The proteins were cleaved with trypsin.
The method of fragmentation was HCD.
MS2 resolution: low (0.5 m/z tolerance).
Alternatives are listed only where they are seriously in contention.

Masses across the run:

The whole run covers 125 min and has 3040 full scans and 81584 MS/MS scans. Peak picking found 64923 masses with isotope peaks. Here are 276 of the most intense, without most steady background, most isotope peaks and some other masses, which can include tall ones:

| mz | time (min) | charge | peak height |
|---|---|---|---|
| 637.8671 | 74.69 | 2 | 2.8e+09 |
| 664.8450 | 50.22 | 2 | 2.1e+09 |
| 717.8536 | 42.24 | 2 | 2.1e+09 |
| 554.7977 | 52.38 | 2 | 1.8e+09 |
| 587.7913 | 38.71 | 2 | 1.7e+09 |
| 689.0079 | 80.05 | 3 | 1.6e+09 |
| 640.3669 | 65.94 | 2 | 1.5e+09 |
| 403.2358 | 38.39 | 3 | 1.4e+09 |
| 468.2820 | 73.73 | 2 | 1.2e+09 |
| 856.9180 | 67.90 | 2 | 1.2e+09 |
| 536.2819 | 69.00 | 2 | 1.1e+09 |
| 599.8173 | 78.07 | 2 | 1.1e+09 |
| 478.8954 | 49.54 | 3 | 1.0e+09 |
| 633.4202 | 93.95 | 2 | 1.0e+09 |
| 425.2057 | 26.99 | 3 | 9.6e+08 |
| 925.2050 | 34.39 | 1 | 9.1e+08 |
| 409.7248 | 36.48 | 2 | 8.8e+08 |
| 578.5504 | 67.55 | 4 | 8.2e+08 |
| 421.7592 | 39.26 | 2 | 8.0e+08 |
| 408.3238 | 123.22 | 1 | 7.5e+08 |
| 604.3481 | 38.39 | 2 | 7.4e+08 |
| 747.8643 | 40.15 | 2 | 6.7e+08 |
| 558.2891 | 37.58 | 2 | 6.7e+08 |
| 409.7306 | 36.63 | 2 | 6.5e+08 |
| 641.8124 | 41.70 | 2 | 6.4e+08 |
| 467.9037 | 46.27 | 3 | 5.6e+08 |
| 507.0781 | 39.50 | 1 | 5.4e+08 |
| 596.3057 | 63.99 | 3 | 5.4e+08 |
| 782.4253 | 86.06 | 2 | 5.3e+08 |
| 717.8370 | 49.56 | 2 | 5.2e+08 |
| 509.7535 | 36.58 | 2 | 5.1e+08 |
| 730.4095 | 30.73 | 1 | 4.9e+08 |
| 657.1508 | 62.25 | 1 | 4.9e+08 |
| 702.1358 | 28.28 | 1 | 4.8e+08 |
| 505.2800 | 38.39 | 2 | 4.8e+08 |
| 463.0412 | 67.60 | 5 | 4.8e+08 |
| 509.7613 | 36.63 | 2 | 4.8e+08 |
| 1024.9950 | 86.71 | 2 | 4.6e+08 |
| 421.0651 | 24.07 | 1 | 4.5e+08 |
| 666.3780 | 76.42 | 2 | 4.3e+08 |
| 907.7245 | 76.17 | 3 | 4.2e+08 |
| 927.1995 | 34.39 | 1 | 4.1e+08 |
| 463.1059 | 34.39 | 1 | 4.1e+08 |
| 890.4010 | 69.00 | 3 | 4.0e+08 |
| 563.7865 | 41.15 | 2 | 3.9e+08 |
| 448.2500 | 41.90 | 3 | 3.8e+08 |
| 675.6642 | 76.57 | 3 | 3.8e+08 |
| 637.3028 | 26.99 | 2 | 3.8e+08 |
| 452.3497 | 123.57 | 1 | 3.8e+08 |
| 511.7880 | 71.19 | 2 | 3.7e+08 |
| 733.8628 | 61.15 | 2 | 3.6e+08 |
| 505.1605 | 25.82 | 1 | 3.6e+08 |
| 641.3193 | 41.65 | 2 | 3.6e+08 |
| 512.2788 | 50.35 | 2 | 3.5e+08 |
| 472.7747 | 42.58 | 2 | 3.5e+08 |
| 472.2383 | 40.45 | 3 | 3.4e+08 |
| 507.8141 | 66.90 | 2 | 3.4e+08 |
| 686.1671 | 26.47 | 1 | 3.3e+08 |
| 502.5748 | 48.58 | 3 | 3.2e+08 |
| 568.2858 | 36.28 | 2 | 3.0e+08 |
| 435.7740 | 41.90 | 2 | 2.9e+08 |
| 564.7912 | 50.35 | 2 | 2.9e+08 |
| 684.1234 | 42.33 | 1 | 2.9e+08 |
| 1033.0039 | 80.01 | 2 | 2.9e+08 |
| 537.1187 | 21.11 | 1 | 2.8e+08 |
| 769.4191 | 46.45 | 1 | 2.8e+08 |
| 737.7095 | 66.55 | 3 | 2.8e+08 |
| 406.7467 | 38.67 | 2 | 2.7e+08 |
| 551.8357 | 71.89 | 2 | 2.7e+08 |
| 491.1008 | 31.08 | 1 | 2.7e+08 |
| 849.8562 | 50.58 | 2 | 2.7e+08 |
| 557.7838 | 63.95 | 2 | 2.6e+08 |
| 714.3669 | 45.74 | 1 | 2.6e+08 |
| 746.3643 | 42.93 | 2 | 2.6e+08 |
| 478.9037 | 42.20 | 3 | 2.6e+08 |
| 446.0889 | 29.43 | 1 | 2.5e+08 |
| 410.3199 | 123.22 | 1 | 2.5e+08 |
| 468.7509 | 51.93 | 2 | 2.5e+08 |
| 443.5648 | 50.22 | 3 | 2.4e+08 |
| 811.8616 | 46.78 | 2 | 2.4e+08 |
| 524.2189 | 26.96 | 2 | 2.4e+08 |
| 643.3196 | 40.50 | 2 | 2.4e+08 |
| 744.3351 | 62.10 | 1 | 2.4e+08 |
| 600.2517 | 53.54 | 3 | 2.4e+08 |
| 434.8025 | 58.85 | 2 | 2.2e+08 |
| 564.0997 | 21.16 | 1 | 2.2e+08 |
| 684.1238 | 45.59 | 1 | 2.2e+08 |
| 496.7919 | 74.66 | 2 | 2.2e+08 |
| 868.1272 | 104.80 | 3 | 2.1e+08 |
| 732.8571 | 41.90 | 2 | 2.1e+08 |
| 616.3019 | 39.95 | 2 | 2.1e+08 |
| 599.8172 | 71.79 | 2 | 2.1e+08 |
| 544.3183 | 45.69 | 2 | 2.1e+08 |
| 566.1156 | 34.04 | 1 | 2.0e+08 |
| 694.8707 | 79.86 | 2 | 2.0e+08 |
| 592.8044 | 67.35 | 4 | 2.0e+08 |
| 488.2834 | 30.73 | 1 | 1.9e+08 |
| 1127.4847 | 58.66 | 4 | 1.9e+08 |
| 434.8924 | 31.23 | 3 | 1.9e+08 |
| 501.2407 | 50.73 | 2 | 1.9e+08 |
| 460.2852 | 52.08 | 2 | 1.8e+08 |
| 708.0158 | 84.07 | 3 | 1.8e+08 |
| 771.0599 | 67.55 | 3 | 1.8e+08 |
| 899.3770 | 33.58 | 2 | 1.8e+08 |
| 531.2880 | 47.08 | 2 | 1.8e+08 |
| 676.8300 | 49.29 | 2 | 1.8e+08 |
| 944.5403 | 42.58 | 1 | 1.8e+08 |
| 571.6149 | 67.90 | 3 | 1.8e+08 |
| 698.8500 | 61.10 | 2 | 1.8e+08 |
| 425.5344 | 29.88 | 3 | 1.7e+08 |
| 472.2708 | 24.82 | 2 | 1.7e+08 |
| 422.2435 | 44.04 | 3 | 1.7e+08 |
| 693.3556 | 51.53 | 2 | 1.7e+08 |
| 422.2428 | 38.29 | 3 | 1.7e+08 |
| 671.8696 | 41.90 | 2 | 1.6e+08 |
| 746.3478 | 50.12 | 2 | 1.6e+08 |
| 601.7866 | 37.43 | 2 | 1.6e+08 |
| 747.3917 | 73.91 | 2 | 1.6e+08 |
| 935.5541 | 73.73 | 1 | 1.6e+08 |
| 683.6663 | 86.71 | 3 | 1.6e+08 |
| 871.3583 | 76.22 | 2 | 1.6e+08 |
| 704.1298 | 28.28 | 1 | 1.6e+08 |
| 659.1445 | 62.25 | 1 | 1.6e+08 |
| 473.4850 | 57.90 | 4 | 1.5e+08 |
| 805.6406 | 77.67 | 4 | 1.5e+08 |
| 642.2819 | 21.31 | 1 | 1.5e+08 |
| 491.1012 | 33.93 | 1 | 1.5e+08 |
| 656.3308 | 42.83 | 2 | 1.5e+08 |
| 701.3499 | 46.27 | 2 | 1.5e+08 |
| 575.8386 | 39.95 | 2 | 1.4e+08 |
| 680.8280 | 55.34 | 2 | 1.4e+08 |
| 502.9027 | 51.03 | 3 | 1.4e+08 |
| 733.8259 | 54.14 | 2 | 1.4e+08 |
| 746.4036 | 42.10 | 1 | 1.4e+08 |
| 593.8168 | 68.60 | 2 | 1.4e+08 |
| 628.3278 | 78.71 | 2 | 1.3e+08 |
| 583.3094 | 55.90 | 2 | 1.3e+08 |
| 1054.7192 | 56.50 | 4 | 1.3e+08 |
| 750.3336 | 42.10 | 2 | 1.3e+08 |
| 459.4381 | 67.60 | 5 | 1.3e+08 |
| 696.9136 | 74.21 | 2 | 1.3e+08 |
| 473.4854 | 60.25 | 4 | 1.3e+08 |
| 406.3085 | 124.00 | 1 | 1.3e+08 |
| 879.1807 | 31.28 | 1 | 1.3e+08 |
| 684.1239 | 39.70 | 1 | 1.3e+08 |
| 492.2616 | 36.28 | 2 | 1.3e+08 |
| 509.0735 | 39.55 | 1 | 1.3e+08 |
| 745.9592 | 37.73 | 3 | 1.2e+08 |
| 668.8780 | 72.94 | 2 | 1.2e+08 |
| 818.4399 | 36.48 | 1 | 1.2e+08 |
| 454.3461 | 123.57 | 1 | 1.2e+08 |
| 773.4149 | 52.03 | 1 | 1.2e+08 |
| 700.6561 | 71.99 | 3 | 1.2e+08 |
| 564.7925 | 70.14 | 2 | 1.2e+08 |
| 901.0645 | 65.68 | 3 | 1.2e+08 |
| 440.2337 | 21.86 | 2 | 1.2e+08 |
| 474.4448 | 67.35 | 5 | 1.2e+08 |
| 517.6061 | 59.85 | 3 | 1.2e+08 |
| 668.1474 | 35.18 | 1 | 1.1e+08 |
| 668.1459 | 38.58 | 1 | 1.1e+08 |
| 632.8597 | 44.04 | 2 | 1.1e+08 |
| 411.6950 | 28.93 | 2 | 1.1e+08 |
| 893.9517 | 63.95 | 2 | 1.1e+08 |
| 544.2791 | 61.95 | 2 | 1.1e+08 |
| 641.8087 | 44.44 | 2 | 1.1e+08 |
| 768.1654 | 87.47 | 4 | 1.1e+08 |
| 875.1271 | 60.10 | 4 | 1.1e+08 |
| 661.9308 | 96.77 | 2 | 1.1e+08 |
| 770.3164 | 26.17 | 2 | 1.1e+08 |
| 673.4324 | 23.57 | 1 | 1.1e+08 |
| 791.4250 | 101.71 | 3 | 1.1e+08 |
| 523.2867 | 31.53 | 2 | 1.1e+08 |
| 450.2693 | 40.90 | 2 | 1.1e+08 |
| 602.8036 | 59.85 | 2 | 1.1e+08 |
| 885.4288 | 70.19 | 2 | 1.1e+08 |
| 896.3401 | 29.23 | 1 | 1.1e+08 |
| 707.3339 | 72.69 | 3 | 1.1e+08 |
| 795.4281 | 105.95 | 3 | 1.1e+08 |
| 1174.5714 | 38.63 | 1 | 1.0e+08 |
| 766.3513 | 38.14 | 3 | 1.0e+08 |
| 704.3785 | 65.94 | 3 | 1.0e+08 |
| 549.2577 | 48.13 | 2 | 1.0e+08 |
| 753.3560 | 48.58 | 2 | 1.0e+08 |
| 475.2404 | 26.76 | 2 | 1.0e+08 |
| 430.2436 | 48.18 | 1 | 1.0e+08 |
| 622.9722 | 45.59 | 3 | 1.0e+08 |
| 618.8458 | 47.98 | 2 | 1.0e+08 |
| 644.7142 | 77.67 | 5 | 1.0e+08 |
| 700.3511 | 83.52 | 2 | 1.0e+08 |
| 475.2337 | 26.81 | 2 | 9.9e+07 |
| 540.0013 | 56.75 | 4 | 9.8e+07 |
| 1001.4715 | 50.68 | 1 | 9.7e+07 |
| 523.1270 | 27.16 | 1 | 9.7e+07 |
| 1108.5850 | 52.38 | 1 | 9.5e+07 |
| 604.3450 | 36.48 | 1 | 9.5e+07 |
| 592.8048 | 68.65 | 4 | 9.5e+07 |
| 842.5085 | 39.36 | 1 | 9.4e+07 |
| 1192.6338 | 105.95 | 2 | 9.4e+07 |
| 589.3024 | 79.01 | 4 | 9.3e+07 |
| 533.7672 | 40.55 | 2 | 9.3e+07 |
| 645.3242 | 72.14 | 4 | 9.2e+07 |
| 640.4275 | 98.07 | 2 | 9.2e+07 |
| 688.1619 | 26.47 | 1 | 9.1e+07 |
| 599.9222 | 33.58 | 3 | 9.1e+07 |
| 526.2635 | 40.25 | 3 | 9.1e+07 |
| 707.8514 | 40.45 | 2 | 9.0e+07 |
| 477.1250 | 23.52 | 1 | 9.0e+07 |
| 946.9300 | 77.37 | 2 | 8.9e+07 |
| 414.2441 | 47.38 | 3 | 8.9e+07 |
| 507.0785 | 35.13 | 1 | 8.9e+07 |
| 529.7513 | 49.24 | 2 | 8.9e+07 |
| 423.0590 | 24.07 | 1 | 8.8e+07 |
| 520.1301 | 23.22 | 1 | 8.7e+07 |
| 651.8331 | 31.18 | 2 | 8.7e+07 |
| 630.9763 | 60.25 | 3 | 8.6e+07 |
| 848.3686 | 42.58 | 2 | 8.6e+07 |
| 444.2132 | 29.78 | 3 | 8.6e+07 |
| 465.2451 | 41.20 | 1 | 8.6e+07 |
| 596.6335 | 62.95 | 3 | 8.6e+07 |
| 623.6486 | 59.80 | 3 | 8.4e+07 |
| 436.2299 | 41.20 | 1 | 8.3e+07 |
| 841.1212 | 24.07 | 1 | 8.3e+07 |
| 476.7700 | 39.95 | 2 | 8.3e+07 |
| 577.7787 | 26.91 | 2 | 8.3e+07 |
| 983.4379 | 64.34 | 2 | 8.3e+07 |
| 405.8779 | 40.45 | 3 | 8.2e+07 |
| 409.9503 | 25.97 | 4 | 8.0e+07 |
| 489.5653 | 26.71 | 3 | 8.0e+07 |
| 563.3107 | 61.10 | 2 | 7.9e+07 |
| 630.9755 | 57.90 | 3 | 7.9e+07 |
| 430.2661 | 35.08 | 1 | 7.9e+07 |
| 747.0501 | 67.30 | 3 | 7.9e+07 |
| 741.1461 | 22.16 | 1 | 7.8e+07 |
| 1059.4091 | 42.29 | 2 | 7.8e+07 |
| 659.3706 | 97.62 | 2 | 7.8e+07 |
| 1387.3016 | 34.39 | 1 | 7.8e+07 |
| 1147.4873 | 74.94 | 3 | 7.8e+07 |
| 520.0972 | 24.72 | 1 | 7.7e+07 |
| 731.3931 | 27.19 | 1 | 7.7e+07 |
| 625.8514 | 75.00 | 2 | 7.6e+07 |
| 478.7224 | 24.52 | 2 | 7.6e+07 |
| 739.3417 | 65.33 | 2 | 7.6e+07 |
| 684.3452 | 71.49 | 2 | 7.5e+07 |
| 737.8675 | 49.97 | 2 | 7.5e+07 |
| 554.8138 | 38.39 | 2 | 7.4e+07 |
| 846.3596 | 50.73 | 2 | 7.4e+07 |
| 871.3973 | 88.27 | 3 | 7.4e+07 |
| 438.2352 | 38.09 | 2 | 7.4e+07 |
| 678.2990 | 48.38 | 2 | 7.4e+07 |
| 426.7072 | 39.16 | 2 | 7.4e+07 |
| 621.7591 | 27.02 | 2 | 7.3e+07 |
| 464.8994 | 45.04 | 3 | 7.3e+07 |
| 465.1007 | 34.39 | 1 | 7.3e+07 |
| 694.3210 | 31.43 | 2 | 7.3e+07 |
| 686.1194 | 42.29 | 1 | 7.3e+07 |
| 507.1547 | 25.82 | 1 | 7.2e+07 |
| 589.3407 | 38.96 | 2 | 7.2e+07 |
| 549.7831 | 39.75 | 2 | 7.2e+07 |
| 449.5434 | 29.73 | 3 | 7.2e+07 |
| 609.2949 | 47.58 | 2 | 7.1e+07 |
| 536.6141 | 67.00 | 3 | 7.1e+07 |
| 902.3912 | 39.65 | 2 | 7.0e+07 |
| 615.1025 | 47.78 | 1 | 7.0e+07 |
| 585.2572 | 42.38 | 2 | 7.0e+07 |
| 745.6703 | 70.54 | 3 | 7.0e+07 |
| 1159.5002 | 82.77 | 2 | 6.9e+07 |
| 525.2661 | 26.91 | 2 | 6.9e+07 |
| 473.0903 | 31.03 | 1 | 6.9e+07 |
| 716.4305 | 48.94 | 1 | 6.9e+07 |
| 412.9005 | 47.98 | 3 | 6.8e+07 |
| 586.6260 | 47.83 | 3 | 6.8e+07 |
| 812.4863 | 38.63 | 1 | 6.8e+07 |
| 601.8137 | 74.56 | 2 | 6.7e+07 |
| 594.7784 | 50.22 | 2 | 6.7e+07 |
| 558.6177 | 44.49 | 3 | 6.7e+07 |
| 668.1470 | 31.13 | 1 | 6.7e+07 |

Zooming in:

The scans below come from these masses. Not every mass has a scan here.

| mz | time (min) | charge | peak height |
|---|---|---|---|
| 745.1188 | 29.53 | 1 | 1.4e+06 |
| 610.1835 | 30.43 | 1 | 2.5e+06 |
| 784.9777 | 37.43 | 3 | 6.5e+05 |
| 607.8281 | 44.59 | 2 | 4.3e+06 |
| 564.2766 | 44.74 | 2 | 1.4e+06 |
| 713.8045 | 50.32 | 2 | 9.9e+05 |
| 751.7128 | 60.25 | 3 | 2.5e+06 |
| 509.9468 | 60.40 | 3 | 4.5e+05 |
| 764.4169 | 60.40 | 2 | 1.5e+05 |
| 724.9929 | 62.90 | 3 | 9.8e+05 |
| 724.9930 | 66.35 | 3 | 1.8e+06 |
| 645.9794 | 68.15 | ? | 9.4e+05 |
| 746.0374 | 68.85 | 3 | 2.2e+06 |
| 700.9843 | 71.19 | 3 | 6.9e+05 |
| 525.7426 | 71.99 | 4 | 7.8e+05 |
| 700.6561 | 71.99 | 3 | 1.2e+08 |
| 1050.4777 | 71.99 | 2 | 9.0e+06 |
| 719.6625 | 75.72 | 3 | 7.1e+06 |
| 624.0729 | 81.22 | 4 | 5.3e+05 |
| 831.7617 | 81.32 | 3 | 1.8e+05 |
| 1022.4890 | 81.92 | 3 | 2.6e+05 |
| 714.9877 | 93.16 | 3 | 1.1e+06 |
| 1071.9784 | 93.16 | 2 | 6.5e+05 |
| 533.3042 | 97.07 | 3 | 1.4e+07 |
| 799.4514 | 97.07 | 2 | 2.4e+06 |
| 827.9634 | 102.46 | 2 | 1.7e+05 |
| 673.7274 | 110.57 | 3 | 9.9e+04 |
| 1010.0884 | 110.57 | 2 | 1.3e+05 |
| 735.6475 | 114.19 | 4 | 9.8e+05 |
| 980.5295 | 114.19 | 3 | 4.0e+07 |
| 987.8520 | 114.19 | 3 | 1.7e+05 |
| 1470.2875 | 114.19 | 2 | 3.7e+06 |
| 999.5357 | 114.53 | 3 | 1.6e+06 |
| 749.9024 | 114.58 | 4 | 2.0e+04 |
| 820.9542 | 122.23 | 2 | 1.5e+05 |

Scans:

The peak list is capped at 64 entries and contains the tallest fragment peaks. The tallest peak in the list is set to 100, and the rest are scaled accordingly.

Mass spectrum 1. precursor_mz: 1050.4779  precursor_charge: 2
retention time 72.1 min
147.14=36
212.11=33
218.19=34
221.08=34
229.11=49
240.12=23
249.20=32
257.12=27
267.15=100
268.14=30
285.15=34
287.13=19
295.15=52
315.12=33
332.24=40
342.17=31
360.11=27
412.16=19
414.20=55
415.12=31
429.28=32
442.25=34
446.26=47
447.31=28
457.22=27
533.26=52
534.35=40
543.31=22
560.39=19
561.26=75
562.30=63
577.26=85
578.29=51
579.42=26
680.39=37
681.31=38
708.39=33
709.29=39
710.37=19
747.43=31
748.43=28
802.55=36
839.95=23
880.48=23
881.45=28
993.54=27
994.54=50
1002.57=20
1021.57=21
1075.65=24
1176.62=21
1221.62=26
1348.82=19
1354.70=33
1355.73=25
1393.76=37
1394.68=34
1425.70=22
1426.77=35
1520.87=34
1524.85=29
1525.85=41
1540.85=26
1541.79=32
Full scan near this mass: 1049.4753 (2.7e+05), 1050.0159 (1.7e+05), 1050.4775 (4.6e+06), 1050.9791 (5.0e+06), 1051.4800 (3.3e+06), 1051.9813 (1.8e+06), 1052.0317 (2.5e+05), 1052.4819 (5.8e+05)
ID: FFEHFGDLSSADAVMNNAK (0.99)
Assignments:
267.15: a2+
577.26: y5+
561.26: b4+
533.26: a4+
295.15: b2+
446.26: y4+
332.24: y3+
147.14: y1+
218.19: y2+
708.39: b5+
747.43: y7+
993.54: b8+
880.48: b7+
543.31: b4-H2O+
1002.57: y10-H2O+

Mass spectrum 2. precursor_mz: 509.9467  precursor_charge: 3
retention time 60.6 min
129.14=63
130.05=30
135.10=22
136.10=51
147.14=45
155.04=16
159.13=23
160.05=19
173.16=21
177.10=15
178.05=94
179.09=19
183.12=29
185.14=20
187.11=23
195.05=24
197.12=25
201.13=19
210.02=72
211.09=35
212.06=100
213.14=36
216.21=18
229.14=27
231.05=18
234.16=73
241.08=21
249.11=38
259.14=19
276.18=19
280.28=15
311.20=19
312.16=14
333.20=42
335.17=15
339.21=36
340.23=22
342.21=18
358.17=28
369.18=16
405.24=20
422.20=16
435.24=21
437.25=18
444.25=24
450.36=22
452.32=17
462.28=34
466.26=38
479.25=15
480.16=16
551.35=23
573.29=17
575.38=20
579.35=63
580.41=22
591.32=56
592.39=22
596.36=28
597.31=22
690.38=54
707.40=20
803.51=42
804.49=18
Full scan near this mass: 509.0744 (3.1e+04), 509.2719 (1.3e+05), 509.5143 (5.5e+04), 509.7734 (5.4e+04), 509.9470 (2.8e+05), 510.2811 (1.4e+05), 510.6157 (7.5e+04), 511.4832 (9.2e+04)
ID: EEKPLQLVEEVSK (0.99)
Assignments:
234.16: y2+
129.14: y1-H2O+
579.35: b5-H2O+
591.32: y5+
690.38: y6+
147.14: y1+
333.20: y3+
803.51: y7+
466.26: y8++ or b4-H2O+
462.28: y4+
444.25: y4-H2O+
592.39: y5+ iso1
580.41: b5-H2O+ iso1
241.08: b2-H2O+
707.40: b6-H2O+
259.14: b2+
804.49: y7+ iso1
573.29: y5-H2O+
369.18: b3-H2O+

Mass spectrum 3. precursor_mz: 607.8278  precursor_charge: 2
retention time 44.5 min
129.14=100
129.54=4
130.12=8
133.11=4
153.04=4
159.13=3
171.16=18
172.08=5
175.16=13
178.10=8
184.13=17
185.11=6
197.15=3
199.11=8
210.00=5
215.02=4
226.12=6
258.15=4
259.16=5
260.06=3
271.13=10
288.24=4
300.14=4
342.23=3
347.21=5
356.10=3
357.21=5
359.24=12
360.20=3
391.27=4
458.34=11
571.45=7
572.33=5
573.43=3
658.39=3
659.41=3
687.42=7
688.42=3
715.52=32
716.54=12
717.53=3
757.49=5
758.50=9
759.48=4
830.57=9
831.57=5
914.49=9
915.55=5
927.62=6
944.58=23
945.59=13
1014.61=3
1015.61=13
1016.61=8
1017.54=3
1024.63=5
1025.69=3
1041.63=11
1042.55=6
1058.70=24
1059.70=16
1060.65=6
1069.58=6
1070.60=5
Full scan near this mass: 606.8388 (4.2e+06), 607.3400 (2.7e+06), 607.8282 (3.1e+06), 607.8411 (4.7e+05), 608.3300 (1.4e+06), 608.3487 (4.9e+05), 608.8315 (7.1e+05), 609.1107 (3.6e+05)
ID: no confident match

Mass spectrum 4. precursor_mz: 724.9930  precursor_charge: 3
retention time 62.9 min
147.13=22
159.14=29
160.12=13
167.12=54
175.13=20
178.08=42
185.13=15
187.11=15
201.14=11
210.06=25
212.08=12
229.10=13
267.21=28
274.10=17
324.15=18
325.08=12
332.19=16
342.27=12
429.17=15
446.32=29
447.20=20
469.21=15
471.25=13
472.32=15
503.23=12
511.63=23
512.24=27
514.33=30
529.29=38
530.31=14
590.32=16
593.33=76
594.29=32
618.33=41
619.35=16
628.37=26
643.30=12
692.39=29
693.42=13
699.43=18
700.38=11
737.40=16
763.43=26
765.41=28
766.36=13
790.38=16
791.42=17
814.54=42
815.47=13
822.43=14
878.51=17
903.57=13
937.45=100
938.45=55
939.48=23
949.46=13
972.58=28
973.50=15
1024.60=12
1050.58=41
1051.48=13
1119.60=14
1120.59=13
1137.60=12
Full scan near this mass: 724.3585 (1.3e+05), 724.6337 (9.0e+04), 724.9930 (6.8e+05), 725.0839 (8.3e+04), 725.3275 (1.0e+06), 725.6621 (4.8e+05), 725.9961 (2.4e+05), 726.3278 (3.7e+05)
ID: [Carbamidomethyl]-FFEHFGDLSSADAVM[Oxidation]NNAK (0.35); else FFEH[Carbamidomethyl]FGDLSSADAVM[Oxidation]NNAK (0.30); else FFE[Carbamidomethyl]HFGDLSSADAVM[Oxidation]NNAK (0.10)
The fragments leave the site open.
Assignments, taking the likeliest candidate:
937.45: b7+
593.33: y5+
938.45: b7+ iso1
1050.58: b8+
618.33: b4+
594.29: y5+ iso1
446.32: y4+
692.39: y6+
765.41: b5+
763.43: y7+
147.13: y1+
324.15: a2+
878.51: y8+
590.32: a4+
332.19: y3+
619.35: b4+ iso1
737.40: a5+
469.21: b7++
1119.60: b9-H2O+
822.43: b6+
766.36: b5+ iso1
693.42: y6+ iso1
949.46: y9+
1051.48: b8+ iso1
1137.60: b9+
201.14: y2-NH3+

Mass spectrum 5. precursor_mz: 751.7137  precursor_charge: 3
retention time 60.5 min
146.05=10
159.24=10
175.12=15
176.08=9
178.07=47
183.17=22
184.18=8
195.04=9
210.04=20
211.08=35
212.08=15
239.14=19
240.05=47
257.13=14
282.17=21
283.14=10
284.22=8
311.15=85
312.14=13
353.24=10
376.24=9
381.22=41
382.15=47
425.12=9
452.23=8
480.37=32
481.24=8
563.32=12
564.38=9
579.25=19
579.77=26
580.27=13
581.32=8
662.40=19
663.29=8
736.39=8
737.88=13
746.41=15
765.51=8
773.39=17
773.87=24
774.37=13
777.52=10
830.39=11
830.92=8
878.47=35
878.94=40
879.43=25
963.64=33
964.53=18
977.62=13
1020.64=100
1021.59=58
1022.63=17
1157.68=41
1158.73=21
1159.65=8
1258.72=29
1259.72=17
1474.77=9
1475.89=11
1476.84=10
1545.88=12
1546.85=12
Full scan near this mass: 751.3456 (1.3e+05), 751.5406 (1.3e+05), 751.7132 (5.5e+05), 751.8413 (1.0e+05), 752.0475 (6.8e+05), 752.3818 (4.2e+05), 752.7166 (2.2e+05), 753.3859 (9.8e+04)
ID: QQAAVPLASETHGGEDVAVFAR (0.99)
Assignments:
1020.64: y10+
311.15: b3-NH3+
1021.59: y10+ iso1
1157.68: y11+
878.47: y17++
963.64: y9+ or y19++
480.37: b5-H2O+
1258.72: y12+
579.77: y11++
282.17: y5++
1158.73: y11+ iso1
239.14: b2-H2O+
662.40: y6+
1259.72: y12+ iso1
773.39: y15++
175.12: y1+
257.13: b2+
737.88: y14++
977.62: b10-H2O+
1545.88: y15+
1546.85: y15+ iso1
563.32: y5+
830.39: y16++
777.52: y7+
376.24: y3-NH3+
1474.77: y14+
663.29: y6+ iso1
481.24: b5-H2O+ iso1

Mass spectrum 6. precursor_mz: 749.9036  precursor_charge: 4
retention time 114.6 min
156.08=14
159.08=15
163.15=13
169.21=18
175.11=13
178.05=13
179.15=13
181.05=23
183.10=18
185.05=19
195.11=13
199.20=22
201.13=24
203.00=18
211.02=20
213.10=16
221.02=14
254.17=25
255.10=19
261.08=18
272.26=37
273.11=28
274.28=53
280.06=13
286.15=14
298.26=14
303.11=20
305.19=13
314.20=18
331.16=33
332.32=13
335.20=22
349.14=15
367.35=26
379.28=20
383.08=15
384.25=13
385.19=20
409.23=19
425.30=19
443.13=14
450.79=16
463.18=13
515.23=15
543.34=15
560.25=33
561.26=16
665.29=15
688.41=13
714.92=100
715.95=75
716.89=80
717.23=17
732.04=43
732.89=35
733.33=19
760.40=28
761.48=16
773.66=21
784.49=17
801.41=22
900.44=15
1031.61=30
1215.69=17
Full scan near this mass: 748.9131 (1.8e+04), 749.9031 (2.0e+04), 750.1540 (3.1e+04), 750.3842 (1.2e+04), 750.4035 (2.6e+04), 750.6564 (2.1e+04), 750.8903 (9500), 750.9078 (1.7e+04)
ID: [Carbamidomethyl]-SGESPTANVLLSPLSVATALSALSLGAEQR (0.30)
Assignments:
331.16: b3+
560.25: y5+
1031.61: y10+
760.40: y7+
801.41: b8+
303.11: y2+ or a3+
1215.69: y12+
761.48: y7+ iso1
561.26: y5+ iso1
900.44: b9+
515.23: b5+
286.15: y2-NH3+
175.11: y1+

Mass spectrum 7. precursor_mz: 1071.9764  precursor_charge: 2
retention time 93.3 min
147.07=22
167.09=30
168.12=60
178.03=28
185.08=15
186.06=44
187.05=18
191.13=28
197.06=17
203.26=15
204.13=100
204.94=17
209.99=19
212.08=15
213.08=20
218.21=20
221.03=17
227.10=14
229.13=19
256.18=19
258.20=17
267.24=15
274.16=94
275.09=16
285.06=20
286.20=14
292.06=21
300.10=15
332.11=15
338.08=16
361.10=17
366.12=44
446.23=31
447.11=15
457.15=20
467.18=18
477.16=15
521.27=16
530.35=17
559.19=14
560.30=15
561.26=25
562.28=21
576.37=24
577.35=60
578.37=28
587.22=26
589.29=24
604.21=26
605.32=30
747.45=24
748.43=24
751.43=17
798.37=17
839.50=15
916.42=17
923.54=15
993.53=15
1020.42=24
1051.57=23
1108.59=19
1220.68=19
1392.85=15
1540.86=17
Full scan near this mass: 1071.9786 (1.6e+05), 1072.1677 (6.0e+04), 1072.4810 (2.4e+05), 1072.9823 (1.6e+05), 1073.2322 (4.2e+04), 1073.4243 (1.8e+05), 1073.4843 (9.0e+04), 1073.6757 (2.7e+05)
Compared with scan 1, this peptide measures about 43.00 Da heavier. The peaks in common include that scan's y1+, y2+, y3+, y4+, y5+ and y7+. Moved by the same mass: scan 1's b2+ to 338.08, b4+ to 604.21, b5+ to 751.43.
ID: [Carbamyl]-FFEHFGDLSSADAVMNNAK (0.85)
Assignments:
577.35: y5+
446.23: y4+
191.13: b1+
578.37: y5+ iso1
604.21: b4+
747.45: y7+
1020.42: y10+
147.07: y1+
218.21: y2+
1220.68: y12+
467.18: b3+
751.43: b5+
916.42: y9-NH3+
338.08: b2+
560.30: y5-NH3+
332.11: y3+
559.19: y5-H2O+

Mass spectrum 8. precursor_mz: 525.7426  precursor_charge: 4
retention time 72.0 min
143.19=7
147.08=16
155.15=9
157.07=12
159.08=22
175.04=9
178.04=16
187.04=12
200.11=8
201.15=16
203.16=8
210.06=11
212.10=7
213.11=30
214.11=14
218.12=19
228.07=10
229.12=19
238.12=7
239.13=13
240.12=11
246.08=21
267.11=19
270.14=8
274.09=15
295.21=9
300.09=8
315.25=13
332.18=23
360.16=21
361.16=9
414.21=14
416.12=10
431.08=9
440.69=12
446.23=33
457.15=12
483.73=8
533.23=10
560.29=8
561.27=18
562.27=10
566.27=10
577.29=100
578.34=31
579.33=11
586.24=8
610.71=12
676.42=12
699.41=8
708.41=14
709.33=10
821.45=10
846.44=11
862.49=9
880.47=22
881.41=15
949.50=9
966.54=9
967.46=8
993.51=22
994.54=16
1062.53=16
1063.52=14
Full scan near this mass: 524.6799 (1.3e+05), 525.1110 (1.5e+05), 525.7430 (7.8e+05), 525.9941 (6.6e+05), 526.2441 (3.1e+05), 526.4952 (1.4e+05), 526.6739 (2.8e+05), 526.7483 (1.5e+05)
Same neutral mass as scan 1, in a different charge state and at about the same time. Shared peaks include scan 1's b5+, b7+, b8+, y1+, y2+, y3+, y4+ and y5+.
ID: FFEHFGDLSSADAVMNNAK (0.99)
Assignments:
577.29: y5+
446.23: y4+
578.34: y5+ iso1
332.18: y3+
880.47: b7+
993.51: b8+
267.11: a2+
218.12: y2+
561.27: b4+
1062.53: b9-H2O+
147.08: y1+
201.15: y2-NH3+
994.54: b8+ iso1
881.41: b7+ iso1
708.41: b5+
610.71: y12++ or b11-H2O++
676.42: y6+
440.69: b7++
533.23: a4+
862.49: y8+
295.21: b2+
200.11: y2-H2O+
560.29: y5-NH3+

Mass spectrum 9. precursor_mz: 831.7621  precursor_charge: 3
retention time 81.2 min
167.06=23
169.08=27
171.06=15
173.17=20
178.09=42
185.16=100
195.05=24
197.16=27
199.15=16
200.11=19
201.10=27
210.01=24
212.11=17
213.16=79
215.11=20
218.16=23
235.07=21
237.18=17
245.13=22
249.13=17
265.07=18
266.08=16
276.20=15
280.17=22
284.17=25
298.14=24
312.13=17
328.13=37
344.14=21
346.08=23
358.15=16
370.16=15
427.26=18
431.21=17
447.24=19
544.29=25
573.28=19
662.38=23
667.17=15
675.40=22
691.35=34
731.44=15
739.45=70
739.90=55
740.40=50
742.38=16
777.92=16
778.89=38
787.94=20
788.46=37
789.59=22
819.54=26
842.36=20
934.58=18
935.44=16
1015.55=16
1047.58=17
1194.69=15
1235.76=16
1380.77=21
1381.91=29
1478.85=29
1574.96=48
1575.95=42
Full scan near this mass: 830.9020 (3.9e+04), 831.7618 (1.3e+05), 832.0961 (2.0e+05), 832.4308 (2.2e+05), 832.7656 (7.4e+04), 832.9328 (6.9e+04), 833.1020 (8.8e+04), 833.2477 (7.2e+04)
ID: LVVDETYVPPPFSDDKFIFHK (0.99)
Assignments:
185.16: a2+
213.16: b2+
739.45: y12++
1574.96: y13+
1575.95: y13+ iso1
778.89: y13-H2O++
691.35: y5+
819.54: y6+
284.17: y2+
544.29: y4+
195.05: b2-H2O+
1380.77: y11+
787.94: y13++
427.26: b4+
934.58: y7+
312.13: b3+
431.21: y3+

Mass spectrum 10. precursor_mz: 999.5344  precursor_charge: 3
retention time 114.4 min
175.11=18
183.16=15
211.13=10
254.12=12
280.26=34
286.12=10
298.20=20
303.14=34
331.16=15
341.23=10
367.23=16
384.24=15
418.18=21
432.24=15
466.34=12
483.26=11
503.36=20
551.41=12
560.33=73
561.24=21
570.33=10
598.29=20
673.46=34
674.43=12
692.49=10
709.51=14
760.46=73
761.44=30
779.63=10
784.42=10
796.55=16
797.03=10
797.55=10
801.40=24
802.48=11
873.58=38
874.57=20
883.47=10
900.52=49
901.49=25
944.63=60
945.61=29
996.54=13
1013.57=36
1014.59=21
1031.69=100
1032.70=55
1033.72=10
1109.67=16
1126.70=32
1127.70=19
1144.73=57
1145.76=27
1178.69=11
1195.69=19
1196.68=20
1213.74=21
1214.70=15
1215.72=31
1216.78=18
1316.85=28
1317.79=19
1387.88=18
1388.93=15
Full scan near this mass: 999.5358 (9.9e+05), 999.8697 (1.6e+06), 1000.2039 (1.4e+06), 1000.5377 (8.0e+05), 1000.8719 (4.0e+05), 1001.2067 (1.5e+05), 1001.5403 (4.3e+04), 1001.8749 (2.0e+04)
ID: SGE[Carbamidomethyl]SPTANVLLSPLSVATALSALSLGAEQR (0.50); else [Carbamidomethyl]-SGESPTANVLLSPLSVATALSALSLGAEQR (0.10)
The fragments leave the site open.
Assignments, taking the likeliest candidate:
1031.69: y10+
760.46: y7+
560.33: y5+
944.63: y9+
1144.73: y11+
1032.70: y10+ iso1
900.52: b9+
873.58: y8+
1013.57: b10+
303.14: y2+ or a3+
673.46: y6+
1126.70: b11+
1215.72: y12+
761.44: y7+ iso1
945.61: y9+ iso1
1316.85: y13+
1145.76: y11+ iso1
901.49: b9+ iso1
801.40: b8+
1213.74: b12+
561.24: y5+ iso1
418.18: b4+
503.36: y4+
874.57: y8+ iso1
598.29: b6-H2O+
1196.68: b12-NH3+
1195.69: b12-H2O+
1317.79: y13+ iso1
1216.78: y12+ iso1
1387.88: y14+
175.11: y1+
796.55: b16-H2O++
1109.67: b11-NH3+
331.16: b3+
1214.70: b12+ iso1
1388.93: y14+ iso1
432.24: y3+
996.54: b10-NH3+
674.43: y6+ iso1
802.48: b8+ iso1
784.42: b8-NH3+
883.47: b9-NH3+

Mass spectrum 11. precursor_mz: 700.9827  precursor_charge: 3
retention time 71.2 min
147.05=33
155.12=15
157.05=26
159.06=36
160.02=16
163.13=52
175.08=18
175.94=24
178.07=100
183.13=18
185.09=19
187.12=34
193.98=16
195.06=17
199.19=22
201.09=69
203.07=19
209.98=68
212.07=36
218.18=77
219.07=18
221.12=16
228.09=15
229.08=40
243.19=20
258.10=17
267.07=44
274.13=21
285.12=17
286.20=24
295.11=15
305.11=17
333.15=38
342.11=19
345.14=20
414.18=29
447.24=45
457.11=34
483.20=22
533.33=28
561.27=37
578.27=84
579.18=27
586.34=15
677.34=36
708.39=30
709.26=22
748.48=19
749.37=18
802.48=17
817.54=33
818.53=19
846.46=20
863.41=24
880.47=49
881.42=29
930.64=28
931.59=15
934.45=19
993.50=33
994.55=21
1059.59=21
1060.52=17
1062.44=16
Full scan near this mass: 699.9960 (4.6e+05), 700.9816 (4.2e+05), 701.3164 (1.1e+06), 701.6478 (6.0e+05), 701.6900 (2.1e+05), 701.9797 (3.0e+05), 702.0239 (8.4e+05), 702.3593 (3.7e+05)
Relative to scan 8, the neutral mass is about 0.98 Da heavier. The peaks in common include scan 8's b2+, b4+, b5+, b7+, b8+, y1+ and y2+.
ID: FFEHFGDLSSADAVMNN[Deamidated]AK (0.95)
Assignments:
578.27: y5+
218.18: y2+
880.47: b7+
447.24: y4+
267.07: a2+
333.15: y3+
561.27: b4+
677.34: y6+
147.05: y1+
993.50: b8+
708.39: b5+
881.42: b7+ iso1
579.18: y5+ iso1
863.41: y8+
994.55: b8+ iso1
748.48: y7+
934.45: y9+
295.11: b2+

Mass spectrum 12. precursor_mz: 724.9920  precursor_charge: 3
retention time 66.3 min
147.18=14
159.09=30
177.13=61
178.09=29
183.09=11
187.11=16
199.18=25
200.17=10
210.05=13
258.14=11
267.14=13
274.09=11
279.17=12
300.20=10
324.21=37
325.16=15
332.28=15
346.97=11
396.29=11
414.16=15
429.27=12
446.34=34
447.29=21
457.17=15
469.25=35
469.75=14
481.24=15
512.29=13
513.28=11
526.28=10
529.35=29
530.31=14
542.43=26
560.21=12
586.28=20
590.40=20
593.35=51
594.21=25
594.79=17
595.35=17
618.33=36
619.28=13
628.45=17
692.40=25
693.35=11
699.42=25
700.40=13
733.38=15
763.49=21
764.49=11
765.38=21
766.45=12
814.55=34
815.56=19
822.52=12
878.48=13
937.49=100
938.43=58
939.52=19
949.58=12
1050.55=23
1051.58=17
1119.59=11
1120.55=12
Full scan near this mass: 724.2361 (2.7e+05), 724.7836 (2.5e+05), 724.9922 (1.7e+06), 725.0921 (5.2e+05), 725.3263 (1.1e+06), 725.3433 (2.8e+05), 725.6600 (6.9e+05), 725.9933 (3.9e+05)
Relative to scan 8, the neutral mass is about 73.01 Da heavier. Shared peaks include that scan's y1+, y3+ and y4+.
ID: [Carbamidomethyl]-FFEHFGDLSSADAVM[Oxidation]NNAK (0.60); else FFE[Carbamidomethyl]HFGDLSSADAVM[Oxidation]NNAK (0.05); else FFEH[Carbamidomethyl]FGDLSSADAVM[Oxidation]NNAK (0.05)
The fragments leave the site open.
Assignments, taking the likeliest candidate:
937.49: b7+
177.13: a1+
938.43: b7+ iso1
593.35: y5+
324.21: a2+
618.33: b4+
469.25: b7++
446.34: y4+
692.40: y6+
594.21: y5+ iso1
1050.55: b8+
765.38: b5+
763.49: y7+
1051.58: b8+ iso1
332.28: y3+
481.24: b3+
147.18: y1+
878.48: y8+
619.28: b4+ iso1
429.27: y4-NH3+
822.52: b6+
766.45: b5+ iso1
949.58: y9+
764.49: y7+ iso1
693.35: y6+ iso1
1119.59: b9-H2O+
346.97: y6++

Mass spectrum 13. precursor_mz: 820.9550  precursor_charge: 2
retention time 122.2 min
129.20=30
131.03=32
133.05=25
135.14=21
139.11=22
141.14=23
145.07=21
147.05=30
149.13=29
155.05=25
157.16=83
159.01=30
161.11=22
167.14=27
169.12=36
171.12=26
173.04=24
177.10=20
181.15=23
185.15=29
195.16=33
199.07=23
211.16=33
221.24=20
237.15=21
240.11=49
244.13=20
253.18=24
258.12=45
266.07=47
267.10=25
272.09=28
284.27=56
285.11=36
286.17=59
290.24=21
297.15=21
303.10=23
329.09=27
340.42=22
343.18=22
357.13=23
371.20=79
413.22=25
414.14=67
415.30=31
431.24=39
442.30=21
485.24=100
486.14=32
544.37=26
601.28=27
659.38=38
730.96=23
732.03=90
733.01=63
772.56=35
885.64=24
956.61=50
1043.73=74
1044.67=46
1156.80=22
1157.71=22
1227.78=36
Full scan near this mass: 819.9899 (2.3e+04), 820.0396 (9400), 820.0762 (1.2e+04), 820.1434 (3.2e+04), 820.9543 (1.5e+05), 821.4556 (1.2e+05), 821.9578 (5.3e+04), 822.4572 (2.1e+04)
ID: [Carbamyl]-LEQAISALIDLFHK (0.90)
Assignments:
485.24: b4+
157.16: b1+
1043.73: y9+
414.14: b3+
286.17: b2+
284.27: y2+
956.61: y8+
1044.67: y9+ iso1
258.12: a2+
431.24: y3+
659.38: y5+
1227.78: y11+
772.56: y6+
486.14: b4+ iso1
147.05: y1+
129.20: a1+
544.37: y4+
413.22: y3-H2O+
885.64: y7+
1156.80: y10+

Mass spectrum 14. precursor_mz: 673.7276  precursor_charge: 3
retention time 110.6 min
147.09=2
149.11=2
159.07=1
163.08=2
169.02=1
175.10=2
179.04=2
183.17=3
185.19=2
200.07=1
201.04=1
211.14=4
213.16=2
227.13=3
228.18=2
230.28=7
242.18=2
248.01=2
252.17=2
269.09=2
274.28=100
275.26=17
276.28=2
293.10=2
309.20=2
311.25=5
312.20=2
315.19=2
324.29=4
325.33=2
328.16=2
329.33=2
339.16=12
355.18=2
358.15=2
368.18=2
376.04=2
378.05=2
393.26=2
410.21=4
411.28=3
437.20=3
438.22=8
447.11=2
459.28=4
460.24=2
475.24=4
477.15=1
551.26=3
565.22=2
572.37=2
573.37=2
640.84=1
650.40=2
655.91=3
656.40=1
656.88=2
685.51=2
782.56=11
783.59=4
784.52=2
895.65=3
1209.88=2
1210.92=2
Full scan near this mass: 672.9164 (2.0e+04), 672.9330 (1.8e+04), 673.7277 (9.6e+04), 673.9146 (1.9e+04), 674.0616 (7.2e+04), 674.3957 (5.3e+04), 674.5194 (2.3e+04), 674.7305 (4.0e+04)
ID: [Gln->pyro-Glu]-QNLVLVC[Carbamidomethyl]SQVLPLLLQAK (0.99)
Assignments:
339.16: b3+
782.56: y7+
438.22: b4+
230.28: y4++
311.25: a3+
783.59: y7+ iso1
410.21: a4+
459.28: y4+
895.65: y8+
551.26: b5+
572.37: y5+
1209.88: y11+
460.24: y4+ iso1
1210.92: y11+ iso1

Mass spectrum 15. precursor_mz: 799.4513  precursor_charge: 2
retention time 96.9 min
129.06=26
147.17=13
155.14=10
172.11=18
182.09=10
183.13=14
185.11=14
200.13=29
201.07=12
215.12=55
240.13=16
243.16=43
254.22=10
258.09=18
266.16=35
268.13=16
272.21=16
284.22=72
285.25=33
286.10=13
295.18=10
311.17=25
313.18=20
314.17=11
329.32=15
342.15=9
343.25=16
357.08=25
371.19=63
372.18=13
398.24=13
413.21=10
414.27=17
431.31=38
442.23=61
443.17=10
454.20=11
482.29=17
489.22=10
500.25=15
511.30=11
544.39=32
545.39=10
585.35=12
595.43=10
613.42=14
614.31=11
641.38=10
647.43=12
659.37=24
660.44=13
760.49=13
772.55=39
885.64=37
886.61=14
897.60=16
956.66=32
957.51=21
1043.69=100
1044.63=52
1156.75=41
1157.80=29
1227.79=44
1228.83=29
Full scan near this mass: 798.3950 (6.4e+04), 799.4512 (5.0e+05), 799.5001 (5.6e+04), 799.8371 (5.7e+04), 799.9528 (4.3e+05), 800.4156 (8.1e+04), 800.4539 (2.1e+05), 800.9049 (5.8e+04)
Relative to scan 13, the neutral mass is about 43.01 Da lighter. Shared peaks include scan 13's y4+, y5+, y6+, y7+, y8+, y9+, y10+ and y11+. Moved by the same mass: scan 13's b2+ to 243.16, b3+ to 371.19, b4+ to 442.23.
ID: LEQAISALIDLFHK (0.99)
Assignments:
1043.69: y9+
284.22: y2+
371.19: b3+
442.23: b4+
215.12: a2+
1044.63: y9+ iso1
1227.79: y11+
243.16: b2+
1156.75: y10+
772.55: y6+
431.31: y3+
885.64: y7+
266.16: y2-H2O+
956.66: y8+
544.39: y4+
1157.80: y10+ iso1
1228.83: y11+ iso1
659.37: y5+
957.51: y8+ iso1
414.27: a4+ or y3-NH3+
343.25: a3+
886.61: y7+ iso1
147.17: y1+
372.18: b3+ iso1
660.44: y5+ iso1
545.39: y4+ iso1
641.38: y5-H2O+
443.17: b4+ iso1
413.21: y3-H2O+

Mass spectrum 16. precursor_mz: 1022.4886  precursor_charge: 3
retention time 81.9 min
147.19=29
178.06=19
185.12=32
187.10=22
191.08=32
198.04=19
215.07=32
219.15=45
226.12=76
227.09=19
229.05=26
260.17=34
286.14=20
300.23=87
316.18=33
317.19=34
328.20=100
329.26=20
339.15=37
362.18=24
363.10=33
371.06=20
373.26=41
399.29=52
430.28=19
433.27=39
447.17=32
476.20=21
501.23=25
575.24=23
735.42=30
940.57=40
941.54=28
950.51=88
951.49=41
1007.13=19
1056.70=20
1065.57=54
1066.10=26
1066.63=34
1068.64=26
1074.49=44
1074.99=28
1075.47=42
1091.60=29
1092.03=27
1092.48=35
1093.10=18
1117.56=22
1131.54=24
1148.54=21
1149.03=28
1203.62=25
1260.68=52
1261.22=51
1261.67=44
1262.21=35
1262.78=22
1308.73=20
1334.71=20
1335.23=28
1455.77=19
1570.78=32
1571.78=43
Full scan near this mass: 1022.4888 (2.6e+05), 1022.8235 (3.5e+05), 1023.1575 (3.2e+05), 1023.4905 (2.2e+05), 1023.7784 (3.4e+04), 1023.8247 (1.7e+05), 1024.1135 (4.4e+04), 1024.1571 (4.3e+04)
ID: VDIAFPQLGLC[Carbamidomethyl]RDQC[Carbamidomethyl]QVDSQC[Carbamidomethyl]SDLLK (0.99)
Assignments:
328.20: b3+
950.51: y8+
300.23: a3+
1065.57: y9+
1260.68: y21++
399.29: b4+
373.26: y3+
260.17: y2+
215.07: b2+
735.42: y6+
1091.60: y18++
147.19: y1+
575.24: y5+
187.10: a2+

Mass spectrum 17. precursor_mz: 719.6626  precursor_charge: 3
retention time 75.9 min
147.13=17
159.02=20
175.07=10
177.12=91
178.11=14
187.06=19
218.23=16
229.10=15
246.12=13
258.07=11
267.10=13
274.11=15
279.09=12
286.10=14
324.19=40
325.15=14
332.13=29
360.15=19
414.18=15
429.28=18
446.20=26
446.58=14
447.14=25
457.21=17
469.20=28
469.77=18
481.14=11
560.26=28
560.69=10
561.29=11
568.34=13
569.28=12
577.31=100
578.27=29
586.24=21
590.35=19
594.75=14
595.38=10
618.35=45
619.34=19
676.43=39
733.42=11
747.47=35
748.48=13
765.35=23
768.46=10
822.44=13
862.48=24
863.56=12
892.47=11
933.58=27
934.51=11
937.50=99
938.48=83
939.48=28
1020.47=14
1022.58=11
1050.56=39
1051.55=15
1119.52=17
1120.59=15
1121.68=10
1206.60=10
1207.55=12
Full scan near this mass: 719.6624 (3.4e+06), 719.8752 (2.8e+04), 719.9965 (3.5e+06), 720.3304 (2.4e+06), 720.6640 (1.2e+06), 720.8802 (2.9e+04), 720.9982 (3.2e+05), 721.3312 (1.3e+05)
Compared with scan 8, the neutral mass is about 57.02 Da heavier. The peaks in common include that scan's y1+, y2+, y3+, y4+, y5+, y6+ and y8+. Shifted by that mass, divided by the ion's charge: that scan's b4+ to 618.35, b5+ to 765.35, b7+ to 937.50, b7++ to 469.20, b8+ to 1050.56.
ID: [Carbamidomethyl]-FFEHFGDLSSADAVMNNAK (0.50); else FFE[Carbamidomethyl]HFGDLSSADAVMNNAK (0.15); else FFEH[Carbamidomethyl]FGDLSSADAVMNNAK (0.10)
The fragments leave the site open.
Assignments, taking the likeliest candidate:
577.31: y5+
937.50: b7+
177.12: a1+
618.35: b4+
324.19: a2+
1050.56: b8+
676.43: y6+
747.47: y7+
578.27: y5+ iso1
332.13: y3+
469.20: b7++
933.58: y9+
446.20: y4+
862.48: y8+
765.35: b5+
619.34: b4+ iso1
590.35: a4+
429.28: y4-NH3+
1119.52: b9-H2O+
147.13: y1+
218.23: y2+
1051.55: b8+ iso1
1120.59: b9-H2O+ iso1
1020.47: y10+
748.48: y7+ iso1
822.44: b6+
863.56: y8+ iso1
934.51: y9+ iso1
1022.58: a8+
1206.60: b10-H2O+

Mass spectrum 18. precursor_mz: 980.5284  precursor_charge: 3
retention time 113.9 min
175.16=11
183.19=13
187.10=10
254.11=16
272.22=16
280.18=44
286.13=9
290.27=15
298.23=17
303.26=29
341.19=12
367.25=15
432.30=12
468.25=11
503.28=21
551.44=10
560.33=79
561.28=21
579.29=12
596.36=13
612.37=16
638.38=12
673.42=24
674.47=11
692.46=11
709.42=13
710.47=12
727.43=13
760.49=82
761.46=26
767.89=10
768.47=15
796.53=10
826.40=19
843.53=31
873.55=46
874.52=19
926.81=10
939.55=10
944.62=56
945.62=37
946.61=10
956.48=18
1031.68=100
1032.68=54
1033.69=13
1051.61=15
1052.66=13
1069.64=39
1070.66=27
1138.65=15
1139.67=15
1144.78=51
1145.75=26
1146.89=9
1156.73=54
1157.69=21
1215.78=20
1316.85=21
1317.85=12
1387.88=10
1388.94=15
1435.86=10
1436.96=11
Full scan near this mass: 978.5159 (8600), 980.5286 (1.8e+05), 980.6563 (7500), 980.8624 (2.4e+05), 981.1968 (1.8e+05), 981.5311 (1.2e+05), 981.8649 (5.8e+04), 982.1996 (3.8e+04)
ID: SGESPTANVLLSPLSVATALSALSLGAEQR (0.99)
Assignments:
1031.68: y10+
760.49: y7+
560.33: y5+
944.62: y9+
1156.73: b12+
1032.68: y10+ iso1
1144.78: y11+
873.55: y8+
280.18: b6++
1069.64: b11+
945.62: y9+ iso1
843.53: b9+
303.26: y2+
1070.66: b11+ iso1
761.46: y7+ iso1
1145.75: y11+ iso1
673.42: y6+
1316.85: y13+
561.28: y5+ iso1
1157.69: b12+ iso1
503.28: y4+
1215.78: y12+
874.52: y8+ iso1
826.40: b9-NH3+
956.48: b10+
612.37: b7-H2O+
1051.61: b11-H2O+
1139.67: b12-NH3+
1138.65: b12-H2O+
727.43: b15++ or b8-NH3+
432.30: y3+
1317.85: y13+ iso1
1436.96: b15-H2O+ iso1
674.47: y6+ iso1
175.16: y1+
1435.86: b15-H2O+
1387.88: y14+
939.55: b10-NH3+

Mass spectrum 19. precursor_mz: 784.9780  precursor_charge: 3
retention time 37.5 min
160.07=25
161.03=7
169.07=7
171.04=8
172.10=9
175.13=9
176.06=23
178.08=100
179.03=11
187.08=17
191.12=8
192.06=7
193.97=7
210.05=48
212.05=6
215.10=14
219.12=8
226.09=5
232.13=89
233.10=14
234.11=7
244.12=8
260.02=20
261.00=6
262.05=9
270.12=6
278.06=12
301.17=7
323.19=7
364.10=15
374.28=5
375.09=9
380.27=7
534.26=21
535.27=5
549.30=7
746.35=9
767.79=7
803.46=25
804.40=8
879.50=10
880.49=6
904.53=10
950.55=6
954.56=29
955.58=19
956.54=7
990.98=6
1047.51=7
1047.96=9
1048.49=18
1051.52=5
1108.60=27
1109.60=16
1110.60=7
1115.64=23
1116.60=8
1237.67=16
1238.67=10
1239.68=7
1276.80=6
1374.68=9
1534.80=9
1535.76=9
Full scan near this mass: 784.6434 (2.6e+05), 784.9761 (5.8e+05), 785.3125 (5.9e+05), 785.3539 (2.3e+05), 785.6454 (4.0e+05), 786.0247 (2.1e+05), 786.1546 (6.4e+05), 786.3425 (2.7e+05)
ID: C[Carbamidomethyl]VDGQC[Carbamidomethyl]VC[Carbamidomethyl]HEGFTGPDC[Carbamidomethyl]AQR (0.99)
Assignments:
232.13: a2+
1108.60: y10+
803.46: y7+
534.26: y4+
1237.67: y11+
1109.60: y10+ iso1
1238.67: y11+ iso1
904.53: y8+
1374.68: y12+
175.13: y1+
375.09: b3+
1534.80: y13+
746.35: y6+
1535.76: y13+ iso1
1047.51: y18++
374.28: y3+
535.27: y4+ iso1
1051.52: y9+

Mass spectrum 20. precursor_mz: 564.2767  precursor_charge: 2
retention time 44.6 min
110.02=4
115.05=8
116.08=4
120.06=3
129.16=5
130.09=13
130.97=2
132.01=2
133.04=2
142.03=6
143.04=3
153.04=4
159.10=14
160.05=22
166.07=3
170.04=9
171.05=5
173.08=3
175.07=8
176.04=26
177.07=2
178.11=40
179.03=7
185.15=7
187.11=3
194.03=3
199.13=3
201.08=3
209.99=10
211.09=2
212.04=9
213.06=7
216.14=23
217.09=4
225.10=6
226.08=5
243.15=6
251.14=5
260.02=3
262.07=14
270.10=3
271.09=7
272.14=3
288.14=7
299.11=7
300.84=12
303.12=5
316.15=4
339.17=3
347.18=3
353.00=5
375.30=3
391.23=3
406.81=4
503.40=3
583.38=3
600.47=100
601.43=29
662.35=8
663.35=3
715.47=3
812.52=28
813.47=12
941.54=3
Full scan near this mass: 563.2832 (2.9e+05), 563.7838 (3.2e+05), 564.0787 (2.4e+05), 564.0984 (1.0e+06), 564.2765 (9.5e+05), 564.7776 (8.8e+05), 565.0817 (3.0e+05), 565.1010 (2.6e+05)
ID: WEPDPQLSR (0.99)
Assignments:
600.47: y5+
601.43: y5+ iso1
812.52: y7+
262.07: y2+
300.84: y5++
813.47: y7+ iso1
175.07: y1+
288.14: a2+
316.15: b2+
583.38: y5-NH3+
715.47: y6+
503.40: y4+
375.30: y3+
941.54: y8+

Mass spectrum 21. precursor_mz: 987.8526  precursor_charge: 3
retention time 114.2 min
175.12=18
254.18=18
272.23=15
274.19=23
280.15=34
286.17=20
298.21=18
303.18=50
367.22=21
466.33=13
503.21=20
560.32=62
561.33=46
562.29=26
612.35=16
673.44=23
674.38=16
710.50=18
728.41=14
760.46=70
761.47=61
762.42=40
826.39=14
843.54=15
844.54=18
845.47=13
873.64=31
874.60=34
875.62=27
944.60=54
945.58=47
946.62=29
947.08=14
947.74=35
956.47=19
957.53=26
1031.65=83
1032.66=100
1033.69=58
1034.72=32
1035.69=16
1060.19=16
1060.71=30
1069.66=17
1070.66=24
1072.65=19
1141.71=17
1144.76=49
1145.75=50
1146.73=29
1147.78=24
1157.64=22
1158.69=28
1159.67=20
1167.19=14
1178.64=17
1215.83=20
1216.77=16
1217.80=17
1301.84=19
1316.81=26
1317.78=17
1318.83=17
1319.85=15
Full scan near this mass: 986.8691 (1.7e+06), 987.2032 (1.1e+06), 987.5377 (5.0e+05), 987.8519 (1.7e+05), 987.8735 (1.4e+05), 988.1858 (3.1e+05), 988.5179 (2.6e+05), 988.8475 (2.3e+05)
ID: unknown

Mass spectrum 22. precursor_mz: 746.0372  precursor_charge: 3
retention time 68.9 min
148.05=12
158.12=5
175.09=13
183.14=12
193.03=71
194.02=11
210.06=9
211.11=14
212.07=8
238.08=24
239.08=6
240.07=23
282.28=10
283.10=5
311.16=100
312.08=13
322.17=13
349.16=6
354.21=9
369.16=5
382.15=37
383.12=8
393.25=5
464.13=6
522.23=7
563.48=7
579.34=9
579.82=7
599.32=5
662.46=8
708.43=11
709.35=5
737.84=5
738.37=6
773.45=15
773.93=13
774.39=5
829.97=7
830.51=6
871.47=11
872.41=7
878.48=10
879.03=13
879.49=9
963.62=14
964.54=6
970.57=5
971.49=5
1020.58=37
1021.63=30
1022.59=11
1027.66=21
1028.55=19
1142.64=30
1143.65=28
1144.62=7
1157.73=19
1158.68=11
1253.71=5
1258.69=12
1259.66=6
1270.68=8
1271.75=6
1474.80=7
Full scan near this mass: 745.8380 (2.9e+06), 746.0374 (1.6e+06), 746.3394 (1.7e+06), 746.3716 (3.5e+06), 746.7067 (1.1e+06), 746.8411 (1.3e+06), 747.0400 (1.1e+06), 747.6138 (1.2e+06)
Compared with scan 5, this peptide measures about 17.03 Da lighter. Shared peaks include scan 5's y11+, y11++, y12+, y14+, y14++, y15++, y16++ and y17++. Moved by the same mass: that scan's b2+ to 240.07.
ID: [Gln->pyro-Glu]-QQAAVPLASETHGGEDVAVFAR (0.99)
Assignments:
311.16: b3+
382.15: b4+
1020.58: y10+
1021.63: y10+ iso1
240.07: b2+
1157.73: y11+
773.45: y15++
963.62: y9+ or y19++
175.09: y1+
1258.69: y12+
1158.68: y11+ iso1
878.48: y17++
282.28: y5++
354.21: a4+
579.34: y11++
662.46: y6+
383.12: b4+ iso1
829.97: y16++
563.48: y5+
1474.80: y14+
464.13: b5-NH3+
1259.66: y12+ iso1
393.25: y3+
158.12: y1-NH3+
737.84: y14++

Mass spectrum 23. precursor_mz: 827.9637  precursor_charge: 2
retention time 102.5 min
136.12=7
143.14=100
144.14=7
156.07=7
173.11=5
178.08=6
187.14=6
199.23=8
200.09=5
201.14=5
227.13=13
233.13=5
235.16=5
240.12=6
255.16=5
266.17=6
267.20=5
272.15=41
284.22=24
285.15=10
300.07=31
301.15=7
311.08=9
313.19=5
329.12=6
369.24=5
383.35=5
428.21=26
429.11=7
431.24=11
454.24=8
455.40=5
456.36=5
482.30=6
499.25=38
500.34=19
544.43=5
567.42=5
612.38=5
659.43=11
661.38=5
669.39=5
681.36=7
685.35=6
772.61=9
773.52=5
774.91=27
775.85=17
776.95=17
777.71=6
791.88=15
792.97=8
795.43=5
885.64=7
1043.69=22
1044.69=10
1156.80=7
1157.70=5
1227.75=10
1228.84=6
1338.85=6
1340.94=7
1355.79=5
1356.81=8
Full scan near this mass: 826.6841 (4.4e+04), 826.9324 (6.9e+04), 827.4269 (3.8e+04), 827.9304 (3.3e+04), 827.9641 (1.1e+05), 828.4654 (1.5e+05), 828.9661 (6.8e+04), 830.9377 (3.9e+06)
Compared with scan 15, this peptide measures about 57.02 Da heavier. The peaks in common include scan 15's y3+, y4+, y5+, y6+, y7+, y9+, y10+ and y11+. Shifted by that mass: scan 15's b2+ to 300.07, b3+ to 428.21, b4+ to 499.25.
ID: [Carbamidomethyl]-LEQAISALIDLFHK (0.65); else LE[Carbamidomethyl]QAISALIDLFHK (0.05)
The fragments leave the site open.
Assignments, taking the likeliest candidate:
143.14: a1+
272.15: a2+
499.25: b4+
300.07: b2+
428.21: b3+
284.22: y2+
1043.69: y9+
659.43: y5+
431.24: y3+
1044.69: y9+ iso1
1227.75: y11+
772.61: y6+
429.11: b3+ iso1
885.64: y7+
1156.80: y10+
681.36: b6-H2O+
482.30: b4-NH3+
1228.84: y11+ iso1
266.17: y2-H2O+
1338.85: y12-NH3+
773.52: y6+ iso1
1157.70: y10+ iso1
1355.79: y12+
612.38: b5+
544.43: y4+

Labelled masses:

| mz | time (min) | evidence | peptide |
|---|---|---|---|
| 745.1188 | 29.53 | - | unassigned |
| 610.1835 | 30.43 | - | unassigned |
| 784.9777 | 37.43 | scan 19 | C[Carbamidomethyl]VDGQC[Carbamidomethyl]VC[Carbamidomethyl]HEGFTGPDC[Carbamidomethyl]AQR |
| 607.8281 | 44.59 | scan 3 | unassigned |
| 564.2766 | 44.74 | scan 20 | WEPDPQLSR |
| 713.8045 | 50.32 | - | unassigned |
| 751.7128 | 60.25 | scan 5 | QQAAVPLASETHGGEDVAVFAR |
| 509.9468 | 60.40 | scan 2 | EEKPLQLVEEVSK |
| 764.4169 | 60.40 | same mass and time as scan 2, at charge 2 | EEKPLQLVEEVSK |
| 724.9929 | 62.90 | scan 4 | [Carbamidomethyl]-FFEHFGDLSSADAVM[Oxidation]NNAK (only a guess) |
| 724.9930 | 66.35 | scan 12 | [Carbamidomethyl]-FFEHFGDLSSADAVM[Oxidation]NNAK (uncertain) |
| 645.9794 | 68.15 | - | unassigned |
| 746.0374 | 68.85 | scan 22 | [Gln->pyro-Glu]-QQAAVPLASETHGGEDVAVFAR |
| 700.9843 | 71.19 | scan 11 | FFEHFGDLSSADAVMNN[Deamidated]AK |
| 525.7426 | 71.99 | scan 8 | FFEHFGDLSSADAVMNNAK |
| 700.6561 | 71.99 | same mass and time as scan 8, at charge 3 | FFEHFGDLSSADAVMNNAK |
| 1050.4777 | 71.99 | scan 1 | FFEHFGDLSSADAVMNNAK |
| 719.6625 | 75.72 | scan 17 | [Carbamidomethyl]-FFEHFGDLSSADAVMNNAK (uncertain) |
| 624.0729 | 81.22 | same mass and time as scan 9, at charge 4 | LVVDETYVPPPFSDDKFIFHK |
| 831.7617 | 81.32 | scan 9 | LVVDETYVPPPFSDDKFIFHK |
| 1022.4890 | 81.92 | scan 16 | VDIAFPQLGLC[Carbamidomethyl]RDQC[Carbamidomethyl]QVDSQC[Carbamidomethyl]SDLLK |
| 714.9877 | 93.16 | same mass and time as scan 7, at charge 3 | [Carbamyl]-FFEHFGDLSSADAVMNNAK |
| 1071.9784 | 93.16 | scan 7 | [Carbamyl]-FFEHFGDLSSADAVMNNAK |
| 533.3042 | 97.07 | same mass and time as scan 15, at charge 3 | LEQAISALIDLFHK |
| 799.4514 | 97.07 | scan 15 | LEQAISALIDLFHK |
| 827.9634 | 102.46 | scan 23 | [Carbamidomethyl]-LEQAISALIDLFHK (uncertain) |
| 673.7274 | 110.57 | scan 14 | [Gln->pyro-Glu]-QNLVLVC[Carbamidomethyl]SQVLPLLLQAK |
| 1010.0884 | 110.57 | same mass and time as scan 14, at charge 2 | [Gln->pyro-Glu]-QNLVLVC[Carbamidomethyl]SQVLPLLLQAK |
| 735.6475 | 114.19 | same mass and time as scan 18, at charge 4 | SGESPTANVLLSPLSVATALSALSLGAEQR |
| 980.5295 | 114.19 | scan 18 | SGESPTANVLLSPLSVATALSALSLGAEQR |
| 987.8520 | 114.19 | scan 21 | unassigned |
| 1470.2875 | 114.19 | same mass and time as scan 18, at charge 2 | SGESPTANVLLSPLSVATALSALSLGAEQR |
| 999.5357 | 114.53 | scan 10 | SGE[Carbamidomethyl]SPTANVLLSPLSVATALSALSLGAEQR (uncertain) |
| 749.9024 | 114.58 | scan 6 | [Carbamidomethyl]-SGESPTANVLLSPLSVATALSALSLGAEQR (only a guess) |
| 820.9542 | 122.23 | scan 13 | [Carbamyl]-LEQAISALIDLFHK |